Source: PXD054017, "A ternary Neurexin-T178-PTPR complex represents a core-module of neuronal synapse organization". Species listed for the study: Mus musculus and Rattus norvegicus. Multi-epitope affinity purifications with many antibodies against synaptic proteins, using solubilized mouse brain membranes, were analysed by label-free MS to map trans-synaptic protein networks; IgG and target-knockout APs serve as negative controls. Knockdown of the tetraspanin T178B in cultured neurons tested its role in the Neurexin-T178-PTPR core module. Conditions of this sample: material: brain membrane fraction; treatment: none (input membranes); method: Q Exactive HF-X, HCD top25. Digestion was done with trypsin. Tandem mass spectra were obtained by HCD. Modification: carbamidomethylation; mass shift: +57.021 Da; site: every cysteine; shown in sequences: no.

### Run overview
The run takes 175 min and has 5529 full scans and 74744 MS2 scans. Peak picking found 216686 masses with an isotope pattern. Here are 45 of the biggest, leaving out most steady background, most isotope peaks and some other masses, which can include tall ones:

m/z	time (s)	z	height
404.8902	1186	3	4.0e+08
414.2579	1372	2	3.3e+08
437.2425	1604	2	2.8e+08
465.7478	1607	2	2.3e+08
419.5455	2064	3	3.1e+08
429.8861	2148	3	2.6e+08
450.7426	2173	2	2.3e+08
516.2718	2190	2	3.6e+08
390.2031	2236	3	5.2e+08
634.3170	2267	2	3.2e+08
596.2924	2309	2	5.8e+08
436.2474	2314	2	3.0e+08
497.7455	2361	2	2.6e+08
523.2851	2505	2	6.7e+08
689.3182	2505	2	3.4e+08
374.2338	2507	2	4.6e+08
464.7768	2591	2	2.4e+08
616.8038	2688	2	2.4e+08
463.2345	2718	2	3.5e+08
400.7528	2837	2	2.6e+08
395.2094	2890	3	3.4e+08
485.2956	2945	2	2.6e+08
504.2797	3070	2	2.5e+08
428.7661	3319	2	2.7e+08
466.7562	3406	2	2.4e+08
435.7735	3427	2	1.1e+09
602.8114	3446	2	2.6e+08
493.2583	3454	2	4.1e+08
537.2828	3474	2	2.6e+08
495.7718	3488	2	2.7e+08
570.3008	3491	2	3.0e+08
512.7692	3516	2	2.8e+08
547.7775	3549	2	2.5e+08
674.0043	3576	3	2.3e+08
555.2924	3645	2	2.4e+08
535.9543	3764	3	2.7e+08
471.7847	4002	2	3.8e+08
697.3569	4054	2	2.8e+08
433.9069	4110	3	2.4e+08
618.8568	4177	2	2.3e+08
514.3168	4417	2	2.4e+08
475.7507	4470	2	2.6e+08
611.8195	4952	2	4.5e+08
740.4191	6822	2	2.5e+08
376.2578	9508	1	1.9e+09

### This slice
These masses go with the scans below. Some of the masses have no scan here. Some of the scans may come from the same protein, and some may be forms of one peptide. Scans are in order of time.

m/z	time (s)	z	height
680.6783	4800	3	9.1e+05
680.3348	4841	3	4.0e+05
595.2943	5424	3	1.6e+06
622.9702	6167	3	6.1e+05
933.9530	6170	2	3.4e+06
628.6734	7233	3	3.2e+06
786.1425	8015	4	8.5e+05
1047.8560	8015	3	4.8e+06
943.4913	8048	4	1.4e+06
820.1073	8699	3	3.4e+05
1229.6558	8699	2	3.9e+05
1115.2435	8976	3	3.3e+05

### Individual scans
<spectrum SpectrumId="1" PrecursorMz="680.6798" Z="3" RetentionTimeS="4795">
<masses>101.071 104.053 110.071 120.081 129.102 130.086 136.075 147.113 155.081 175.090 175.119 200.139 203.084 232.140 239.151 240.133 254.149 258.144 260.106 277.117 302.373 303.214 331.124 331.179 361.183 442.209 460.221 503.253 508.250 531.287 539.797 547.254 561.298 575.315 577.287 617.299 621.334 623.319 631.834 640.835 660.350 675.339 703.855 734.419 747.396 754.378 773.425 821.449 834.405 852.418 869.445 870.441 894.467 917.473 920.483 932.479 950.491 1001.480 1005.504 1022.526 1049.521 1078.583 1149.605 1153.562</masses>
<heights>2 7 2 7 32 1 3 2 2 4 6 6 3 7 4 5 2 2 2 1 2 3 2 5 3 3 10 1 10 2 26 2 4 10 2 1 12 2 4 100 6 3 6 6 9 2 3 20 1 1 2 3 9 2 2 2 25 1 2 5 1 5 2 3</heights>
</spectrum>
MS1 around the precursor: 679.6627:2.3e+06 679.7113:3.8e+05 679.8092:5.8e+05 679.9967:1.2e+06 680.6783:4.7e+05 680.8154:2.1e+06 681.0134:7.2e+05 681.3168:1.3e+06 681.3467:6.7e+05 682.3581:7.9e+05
Peak assignments: 175.119 [y(1) +R], 303.214 [y(2) +K], 561.298 [y(4) +EE], 747.396 [y(6) +SV], 894.467 [y(7) +F], 1022.526 [y(8) +Q], 1153.562 [y(9) +M], 577.287 [y(9)++], 703.855 [y(12)++ +PGV], 754.378 [y(13)++ +T], 1005.504 [y(8)-NH3], 503.253 [y(8)-NH3++], 239.151 [b(2)-H2O], 240.133 [b(2)-NH3], 120.081 [b(2)-H2O++], 617.299 [b(5)-NH3], 870.441 [b(8)-NH3], 1001.480 [b(9)-NH3], 101.071 [a(1)], 254.149 [int. PGV], 104.053 [imm. M]
Matches:
#1 QKFETPGVMQFSVEEKR: very strong
Protein: 2-oxoglutarate dehydrogenase-like, mitochondrial (Ogdhl, B2RXT3)

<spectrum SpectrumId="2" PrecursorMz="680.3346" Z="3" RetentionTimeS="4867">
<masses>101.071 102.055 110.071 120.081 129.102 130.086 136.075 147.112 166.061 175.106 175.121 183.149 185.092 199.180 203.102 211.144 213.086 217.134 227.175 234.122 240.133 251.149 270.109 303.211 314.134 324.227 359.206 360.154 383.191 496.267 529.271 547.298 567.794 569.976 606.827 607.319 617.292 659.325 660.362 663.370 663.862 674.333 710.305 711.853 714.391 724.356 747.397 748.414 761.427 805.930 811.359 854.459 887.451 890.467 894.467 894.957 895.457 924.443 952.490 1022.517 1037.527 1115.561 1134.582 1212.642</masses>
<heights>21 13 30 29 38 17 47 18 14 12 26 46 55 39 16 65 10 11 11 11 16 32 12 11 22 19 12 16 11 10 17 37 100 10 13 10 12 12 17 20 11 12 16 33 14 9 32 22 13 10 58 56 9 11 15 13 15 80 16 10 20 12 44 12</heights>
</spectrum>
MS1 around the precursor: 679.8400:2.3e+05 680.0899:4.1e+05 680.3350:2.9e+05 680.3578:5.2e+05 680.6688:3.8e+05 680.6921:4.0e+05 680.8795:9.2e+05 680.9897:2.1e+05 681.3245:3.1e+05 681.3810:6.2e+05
Relative to scan 1, this peptide measures about 1.04 Da lighter. Shared peaks include that scan's y(1), y(2), y(6), y(7) and y(8).
Peak assignments: 175.121 [y(1) +R], 303.211 [y(2) +K], 660.362 [y(5) +VEE], 747.397 [y(6) +S], 894.467 [y(7) +F], 1022.517 [y(8) +Q], 711.853 [y(12)++], 240.133 [b(2) +[Gln->pyro-Glu]-QK], 617.292 [b(5) +FET], 359.206 [a(3)], 674.333 [precursor-H2O+++], 101.071 [imm. Q], 102.055 [imm. E], 120.081 [imm. F], 895.457 [y(7) M+1]
Matches:
#1 [Gln->pyro-Glu]-QKFETPGVM[Oxidation]QFSVEEKR: very strong
Protein: 2-oxoglutarate dehydrogenase-like, mitochondrial (Ogdhl, B2RXT3)

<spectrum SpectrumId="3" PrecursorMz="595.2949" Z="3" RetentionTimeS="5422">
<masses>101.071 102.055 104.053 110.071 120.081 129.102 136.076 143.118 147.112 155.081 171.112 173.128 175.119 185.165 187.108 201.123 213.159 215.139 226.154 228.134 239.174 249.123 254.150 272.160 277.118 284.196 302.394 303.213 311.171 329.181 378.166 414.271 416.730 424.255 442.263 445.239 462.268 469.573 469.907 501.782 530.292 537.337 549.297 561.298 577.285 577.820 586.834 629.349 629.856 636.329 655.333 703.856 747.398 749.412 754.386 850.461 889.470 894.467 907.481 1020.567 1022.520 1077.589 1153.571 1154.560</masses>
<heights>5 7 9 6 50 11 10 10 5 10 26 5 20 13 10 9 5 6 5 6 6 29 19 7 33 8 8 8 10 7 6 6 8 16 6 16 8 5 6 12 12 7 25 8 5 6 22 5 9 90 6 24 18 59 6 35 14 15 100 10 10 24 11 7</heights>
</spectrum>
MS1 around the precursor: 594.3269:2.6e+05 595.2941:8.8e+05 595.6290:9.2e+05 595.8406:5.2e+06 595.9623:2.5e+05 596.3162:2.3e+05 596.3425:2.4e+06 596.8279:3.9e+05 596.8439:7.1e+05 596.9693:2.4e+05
Against scan 1, this peptide measures about 256.15 Da lighter. Shared peaks include scan 1's y(4), y(6), y(7), y(8), y(9), y(9)++, y(12)++ and y(13)++.
Peak assignments: 175.119 [y(1) +R], 303.213 [y(2) +K], 561.298 [y(4) +EE], 747.398 [y(6) +SV], 894.467 [y(7) +F], 1022.520 [y(8) +Q], 1153.571 [y(9) +M], 577.285 [y(9)++], 655.333 [y(11)++ +GV], 703.856 [y(12)++ +P], 469.573 [y(12)+++], 754.386 [y(13)++ +T], 277.118 [b(2) +FE], 378.166 [b(3) +T], 249.123 [a(2)], 254.150 [int. PGV], 101.071 [imm. Q], 102.055 [imm. E], 104.053 [imm. M], 120.081 [imm. F], 469.907 [y(12)+++ M+1], 1154.560 [y(9) M+1]
Matches:
#1 FETPGVMQFSVEEKR: very strong
Protein: 2-oxoglutarate dehydrogenase-like, mitochondrial (Ogdhl, B2RXT3)

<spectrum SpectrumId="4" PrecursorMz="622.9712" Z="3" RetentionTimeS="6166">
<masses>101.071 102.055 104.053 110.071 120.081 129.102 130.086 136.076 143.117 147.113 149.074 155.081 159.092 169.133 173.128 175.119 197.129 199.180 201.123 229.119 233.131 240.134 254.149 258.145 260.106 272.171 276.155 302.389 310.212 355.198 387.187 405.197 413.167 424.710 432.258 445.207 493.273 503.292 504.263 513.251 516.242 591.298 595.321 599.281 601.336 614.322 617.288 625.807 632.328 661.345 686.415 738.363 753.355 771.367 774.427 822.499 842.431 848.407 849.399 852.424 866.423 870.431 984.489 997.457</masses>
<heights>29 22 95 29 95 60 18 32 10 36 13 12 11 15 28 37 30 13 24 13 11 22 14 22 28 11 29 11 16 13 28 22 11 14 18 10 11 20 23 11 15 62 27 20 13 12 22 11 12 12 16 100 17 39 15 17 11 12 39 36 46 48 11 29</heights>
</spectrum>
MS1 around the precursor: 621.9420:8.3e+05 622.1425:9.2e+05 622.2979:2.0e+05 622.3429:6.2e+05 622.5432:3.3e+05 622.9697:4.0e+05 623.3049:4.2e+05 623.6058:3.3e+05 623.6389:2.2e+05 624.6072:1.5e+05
Against scan 2, this peptide measures about 172.09 Da lighter. Recurring here: that scan's b(2) and b(5). Moved by the same mass, divided by the ion's charge: scan 2's y(12)++ to 625.807 (y(11)++ here).
Peak assignments: 147.113 [y(1) +K], 276.155 [y(2) +E], 405.197 [y(3) +E], 504.263 [y(4) +V], 591.298 [y(5) +S], 738.363 [y(6) +F], 866.423 [y(7) +Q], 997.457 [y(8) +M], 625.807 [y(11)++ +PGV], 240.134 [b(2) +[Gln->pyro-Glu]-QK], 516.242 [b(4) +FE], 617.288 [b(5) +T], 771.367 [b(7) +PG], 870.431 [b(8) +V], 129.102 [y(1)-H2O], 130.086 [y(1)-NH3], 258.145 [y(2)-H2O], 387.187 [y(3)-H2O], 848.407 [y(7)-H2O], 849.399 [y(7)-NH3], 424.710 [y(7)-H2O++], 599.281 [b(5)-H2O], 753.355 [b(7)-H2O], 852.424 [b(8)-H2O], 842.431 [a(8)], 155.081 [int. PG], 201.123 [int. VE-CO], 229.119 [int. VE], 254.149 [int. PGV], 260.106 [int. MQ], 355.198 [int. TPGV], 513.251 [int. PGVMQ], 101.071 [imm. Q], 102.055 [imm. E], 104.053 [imm. M], 120.081 [imm. F]
Matches:
#1 [Gln->pyro-Glu]-QKFETPGVMQFSVEEK: very strong
Protein: 2-oxoglutarate dehydrogenase-like, mitochondrial (Ogdhl, B2RXT3)

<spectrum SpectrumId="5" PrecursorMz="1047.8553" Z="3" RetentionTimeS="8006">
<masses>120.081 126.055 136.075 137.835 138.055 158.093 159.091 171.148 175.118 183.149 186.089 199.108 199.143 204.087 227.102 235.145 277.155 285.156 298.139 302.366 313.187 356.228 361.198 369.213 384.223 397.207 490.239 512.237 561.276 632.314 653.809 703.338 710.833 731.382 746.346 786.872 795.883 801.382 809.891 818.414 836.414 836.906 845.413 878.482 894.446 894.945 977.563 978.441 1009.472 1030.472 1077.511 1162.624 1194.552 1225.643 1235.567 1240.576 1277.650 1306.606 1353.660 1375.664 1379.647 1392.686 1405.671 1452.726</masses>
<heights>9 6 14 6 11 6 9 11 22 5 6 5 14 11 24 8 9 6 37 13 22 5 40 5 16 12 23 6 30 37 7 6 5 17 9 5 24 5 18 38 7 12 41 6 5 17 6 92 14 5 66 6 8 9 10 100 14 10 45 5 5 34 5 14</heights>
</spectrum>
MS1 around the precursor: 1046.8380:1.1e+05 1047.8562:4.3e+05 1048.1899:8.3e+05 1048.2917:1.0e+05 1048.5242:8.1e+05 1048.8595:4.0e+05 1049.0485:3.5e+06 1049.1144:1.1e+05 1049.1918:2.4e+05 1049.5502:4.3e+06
Peak assignments: 175.118 [y(1) +R], 361.198 [y(2) +W], 490.239 [y(3) +E], 561.276 [y(4) +A], 632.314 [y(5) +A], 731.382 [y(6) +V], 818.414 [y(7) +S], 978.441 [y(8) +C], 1077.511 [y(9) +V], 1240.576 [y(10) +Y], 1353.660 [y(11) +I], 1452.726 [y(12) +V], 199.143 [b(2) +VV], 313.187 [b(3) +N], 384.223 [b(4) +A], 878.482 [b(8)], 977.563 [b(9) +V], 1162.624 [b(11) +NA], 1277.650 [b(12) +D], 1392.686 [b(13) +D], 809.891 [b(15)++ +PE], 845.413 [b(16)++ +A], 894.945 [b(17)++ +V], 158.093 [y(1)-NH3], 801.382 [y(7)-NH3], 1375.664 [b(13)-NH3], 836.414 [b(16)-H2O++], 836.906 [b(16)-NH3++], 171.148 [a(2)], 356.228 [a(4)], 186.089 [int. NA], 199.108 [int. PE-CO], 227.102 [int. PE], 277.155 [int. IY], 285.156 [int. VNA], 298.139 [int. PEA], 397.207 [int. PEAV], 120.081 [imm. F], 136.075 [imm. Y], 159.091 [imm. W]
Matches:
#1 VVNAPIFHVNADDPEAVIYVCSVAAEWR: very strong
Protein: 2-oxoglutarate dehydrogenase-like, mitochondrial (Ogdhl, B2RXT3)

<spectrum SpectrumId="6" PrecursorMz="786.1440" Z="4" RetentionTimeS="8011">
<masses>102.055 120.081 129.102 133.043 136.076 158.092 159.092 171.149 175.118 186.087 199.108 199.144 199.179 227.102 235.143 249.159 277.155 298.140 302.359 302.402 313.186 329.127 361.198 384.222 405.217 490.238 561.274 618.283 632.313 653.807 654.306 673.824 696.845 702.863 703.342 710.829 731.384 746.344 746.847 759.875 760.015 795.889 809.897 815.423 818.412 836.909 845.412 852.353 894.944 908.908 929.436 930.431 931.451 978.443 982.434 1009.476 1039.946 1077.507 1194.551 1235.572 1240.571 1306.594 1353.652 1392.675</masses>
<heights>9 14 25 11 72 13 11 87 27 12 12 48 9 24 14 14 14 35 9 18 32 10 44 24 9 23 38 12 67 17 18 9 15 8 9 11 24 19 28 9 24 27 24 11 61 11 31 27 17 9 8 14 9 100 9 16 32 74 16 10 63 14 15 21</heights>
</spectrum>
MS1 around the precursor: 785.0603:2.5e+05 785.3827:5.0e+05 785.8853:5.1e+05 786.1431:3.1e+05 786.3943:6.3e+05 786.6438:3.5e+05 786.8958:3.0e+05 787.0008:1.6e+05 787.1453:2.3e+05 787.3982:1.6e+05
Same neutral mass as scan 5, at another charge and at about the same time. Recurring here: that scan's y(4), y(5), y(6), y(7), y(8), y(9), y(10) and y(11).
Peak assignments: 175.118 [y(1) +R], 361.198 [y(2) +W], 490.238 [y(3) +E], 561.274 [y(4) +A], 632.313 [y(5) +A], 731.384 [y(6) +V], 818.412 [y(7) +S], 978.443 [y(8) +C], 1077.507 [y(9) +V], 1240.571 [y(10) +Y], 1353.652 [y(11) +I], 199.144 [b(2) +VV], 313.186 [b(3) +N], 384.222 [b(4) +A], 1392.675 [b(13)], 696.845 [b(13)++], 809.897 [b(15)++ +PE], 845.412 [b(16)++ +A], 894.944 [b(17)++ +V], 158.092 [y(1)-NH3], 171.149 [a(2)], 186.087 [int. NA], 199.108 [int. PE-CO], 227.102 [int. PE], 249.159 [int. IY-CO], 277.155 [int. IY], 298.140 [int. PEA], 102.055 [imm. E], 120.081 [imm. F], 133.043 [imm. C(cam)], 136.076 [imm. Y], 159.092 [imm. W]
Matches:
#1 VVNAPIFHVNADDPEAVIYVCSVAAEWR: very strong
Protein: 2-oxoglutarate dehydrogenase-like, mitochondrial (Ogdhl, B2RXT3)

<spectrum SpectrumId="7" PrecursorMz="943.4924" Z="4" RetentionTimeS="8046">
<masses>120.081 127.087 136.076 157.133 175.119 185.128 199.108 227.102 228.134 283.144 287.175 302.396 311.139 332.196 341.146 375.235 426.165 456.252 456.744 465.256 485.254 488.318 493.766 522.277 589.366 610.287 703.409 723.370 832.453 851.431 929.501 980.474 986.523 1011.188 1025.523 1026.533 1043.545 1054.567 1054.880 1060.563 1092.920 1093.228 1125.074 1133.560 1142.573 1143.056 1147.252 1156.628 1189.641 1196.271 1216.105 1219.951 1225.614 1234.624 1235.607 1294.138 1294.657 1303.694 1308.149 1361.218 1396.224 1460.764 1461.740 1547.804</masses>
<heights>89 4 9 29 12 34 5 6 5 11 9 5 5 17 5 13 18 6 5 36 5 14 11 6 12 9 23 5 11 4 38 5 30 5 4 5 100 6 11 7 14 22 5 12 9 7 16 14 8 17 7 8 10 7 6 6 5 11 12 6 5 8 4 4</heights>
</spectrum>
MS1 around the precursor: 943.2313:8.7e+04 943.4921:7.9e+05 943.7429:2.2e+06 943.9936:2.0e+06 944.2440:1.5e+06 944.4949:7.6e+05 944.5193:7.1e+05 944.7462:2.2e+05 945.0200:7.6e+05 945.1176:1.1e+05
Peak assignments: 175.119 [y(1) +R], 375.235 [y(3) +SL], 488.318 [y(4) +L], 589.366 [y(5) +T], 703.409 [y(6) +N], 832.453 [y(7) +E], 929.501 [y(8) +P], 465.256 [y(8)++], 986.523 [y(9) +G], 493.766 [y(9)++], 1043.545 [y(10) +G], 522.277 [y(10)++], 1156.628 [y(11) +I], 1303.694 [y(12) +F], 1060.563 [y(19)++], 1396.224 [y(25)++], 1460.764 [y(26)++ +E], 1054.567 [y(28)+++ +LQ], 1147.252 [y(30)+++ +YD], 1196.271 [y(31)+++ +F], 1219.951 [y(32)+++ +A], 185.128 [b(2) +LA], 332.196 [b(3) +F], 610.287 [b(5) +YD], 723.370 [b(6) +L], 851.431 [b(7) +Q], 980.474 [b(8) +E], 1133.560 [b(19)++], 1234.624 [b(21)++ +TT], 1308.149 [b(22)++ +F], 456.252 [y(8)-H2O++], 456.744 [y(8)-NH3++], 485.254 [y(9)-NH3++], 1025.523 [y(10)-H2O], 1026.533 [y(10)-NH3], 1225.614 [b(21)-H2O++], 1461.740 [b(26)-NH3++], 157.133 [a(2)], 199.108 [int. PT], 227.102 [int. PE], 228.134 [int. IGG], 283.144 [int. FY-CO], 311.139 [int. FY], 341.146 [int. PEN], 426.165 [int. FYD], 120.081 [imm. F], 136.076 [imm. Y]
Matches:
#1 LAFYDLQEADLDKEFRLPTTTFIGGPENTLSLR: very strong
Protein: 2-oxoglutarate dehydrogenase-like, mitochondrial (Ogdhl, B2RXT3)

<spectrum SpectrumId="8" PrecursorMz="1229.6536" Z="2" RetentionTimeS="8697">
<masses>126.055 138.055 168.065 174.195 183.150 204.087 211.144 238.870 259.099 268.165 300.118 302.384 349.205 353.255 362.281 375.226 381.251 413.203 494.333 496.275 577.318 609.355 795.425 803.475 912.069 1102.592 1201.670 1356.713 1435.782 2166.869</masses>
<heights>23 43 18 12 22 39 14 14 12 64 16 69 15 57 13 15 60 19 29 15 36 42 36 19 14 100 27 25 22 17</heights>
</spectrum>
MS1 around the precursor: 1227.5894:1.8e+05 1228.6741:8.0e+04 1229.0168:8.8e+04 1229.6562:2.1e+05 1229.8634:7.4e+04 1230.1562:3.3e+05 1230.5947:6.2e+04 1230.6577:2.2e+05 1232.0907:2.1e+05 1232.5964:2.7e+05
Peak assignments: 375.226 [y(3) +IDK], 577.318 [y(5) +TT], 803.475 [y(7) +LI], 1102.592 [y(10) +PSD], 1201.670 [y(11) +V], 1435.782 [y(13) +SF], 211.144 [b(2) +PL], 268.165 [b(3) +G], 381.251 [b(4) +I], 494.333 [b(5) +L], 609.355 [b(6) +D], 795.425 [b(8) +AD], 1356.713 [b(13)], 183.150 [a(2)], 353.255 [a(4)], 300.118 [int. PSD], 413.203 [int. PSDL]
Matches:
#1 PLGILDADLDSFVPSDLITTIDK: very strong
Protein: 2-oxoglutarate dehydrogenase-like, mitochondrial (Ogdhl, B2RXT3)

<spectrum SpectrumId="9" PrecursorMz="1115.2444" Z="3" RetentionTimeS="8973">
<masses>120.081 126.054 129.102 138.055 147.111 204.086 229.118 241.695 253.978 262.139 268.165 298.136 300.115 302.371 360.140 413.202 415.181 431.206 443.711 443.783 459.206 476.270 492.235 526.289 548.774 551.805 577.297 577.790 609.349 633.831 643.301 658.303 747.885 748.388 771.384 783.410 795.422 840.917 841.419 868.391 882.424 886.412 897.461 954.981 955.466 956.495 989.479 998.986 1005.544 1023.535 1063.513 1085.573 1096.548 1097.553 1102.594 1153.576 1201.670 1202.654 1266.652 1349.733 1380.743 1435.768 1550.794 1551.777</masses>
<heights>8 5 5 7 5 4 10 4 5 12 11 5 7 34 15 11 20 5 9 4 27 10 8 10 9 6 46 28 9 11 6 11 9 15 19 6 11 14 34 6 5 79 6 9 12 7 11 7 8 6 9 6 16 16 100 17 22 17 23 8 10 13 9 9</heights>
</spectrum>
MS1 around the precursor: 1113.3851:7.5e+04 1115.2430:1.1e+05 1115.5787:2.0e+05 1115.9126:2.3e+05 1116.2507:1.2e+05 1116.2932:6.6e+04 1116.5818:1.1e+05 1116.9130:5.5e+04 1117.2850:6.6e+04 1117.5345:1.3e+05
Relative to scan 8, this peptide measures about 885.42 Da heavier. Recurring here: scan 8's y(10), y(11) and y(13). Moved by the same mass: that scan's b(2) to 1096.548 (b(10) here), b(3) to 1153.576 (b(11) here), b(4) to 1266.652 (b(12) here).
Peak assignments: 147.111 [y(1) +K], 262.139 [y(2) +D], 476.270 [y(4) +TI], 1005.544 [y(9)], 1102.594 [y(10) +P], 551.805 [y(10)++], 1201.670 [y(11) +V], 1435.768 [y(13) +SF], 1550.794 [y(14) +D], 360.140 [b(3) +[Formyl]-GHH], 459.206 [b(4) +V], 658.303 [b(6) +AQ], 771.384 [b(7) +L], 886.412 [b(8) +D], 443.711 [b(8)++], 492.235 [b(9)++ +P], 1096.548 [b(10) +L], 548.774 [b(10)++], 1153.576 [b(11) +G], 1266.652 [b(12) +I], 633.831 [b(12)++], 747.885 [b(14)++ +LD], 783.410 [b(15)++ +A], 840.917 [b(16)++ +D], 897.461 [b(17)++ +L], 954.981 [b(18)++ +D], 129.102 [y(1)-H2O], 1085.573 [y(10)-NH3], 868.391 [b(8)-H2O], 989.479 [b(19)-H2O++], 1063.513 [b(20)-NH3++], 431.206 [a(4)], 229.118 [int. LD], 268.165 [int. PLG], 300.115 [int. PSD], 413.202 [int. PSDL], 415.181 [int. LDAD], 526.289 [int. PSDLI], 120.081 [imm. F], 748.388 [b(14)++ M+1], 1097.553 [b(10) M+1], 1202.654 [y(11) M+1], 1551.777 [y(14) M+1]
Matches:
#1 [Formyl]-GHHVAQLDPLGILDADLDSFVPSDLITTIDK: strong
Protein: 2-oxoglutarate dehydrogenase-like, mitochondrial (Ogdhl, B2RXT3)

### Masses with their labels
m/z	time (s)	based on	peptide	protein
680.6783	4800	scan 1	QKFETPGVMQFSVEEKR	Ogdhl
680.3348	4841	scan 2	[Gln->pyro-Glu]-QKFETPGVM[Oxidation]QFSVEEKR	Ogdhl
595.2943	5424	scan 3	FETPGVMQFSVEEKR	Ogdhl
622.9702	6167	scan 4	[Gln->pyro-Glu]-QKFETPGVMQFSVEEK	Ogdhl
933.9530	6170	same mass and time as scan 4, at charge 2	[Gln->pyro-Glu]-QKFETPGVMQFSVEEK	Ogdhl
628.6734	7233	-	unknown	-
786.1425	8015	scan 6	VVNAPIFHVNADDPEAVIYVCSVAAEWR	Ogdhl
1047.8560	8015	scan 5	VVNAPIFHVNADDPEAVIYVCSVAAEWR	Ogdhl
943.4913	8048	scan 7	LAFYDLQEADLDKEFRLPTTTFIGGPENTLSLR	Ogdhl
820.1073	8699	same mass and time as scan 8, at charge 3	PLGILDADLDSFVPSDLITTIDK	Ogdhl
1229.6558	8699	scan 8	PLGILDADLDSFVPSDLITTIDK	Ogdhl
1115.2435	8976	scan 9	[Formyl]-GHHVAQLDPLGILDADLDSFVPSDLITTIDK	Ogdhl

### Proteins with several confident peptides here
- Scans 1, 2, 3, 4, 5, 6, 7, 8 and 9: 7 peptides of 2-oxoglutarate dehydrogenase-like, mitochondrial (Ogdhl, B2RXT3). These scans cover residues 128-191, 223-239 and 454-481 of its 1010 residues.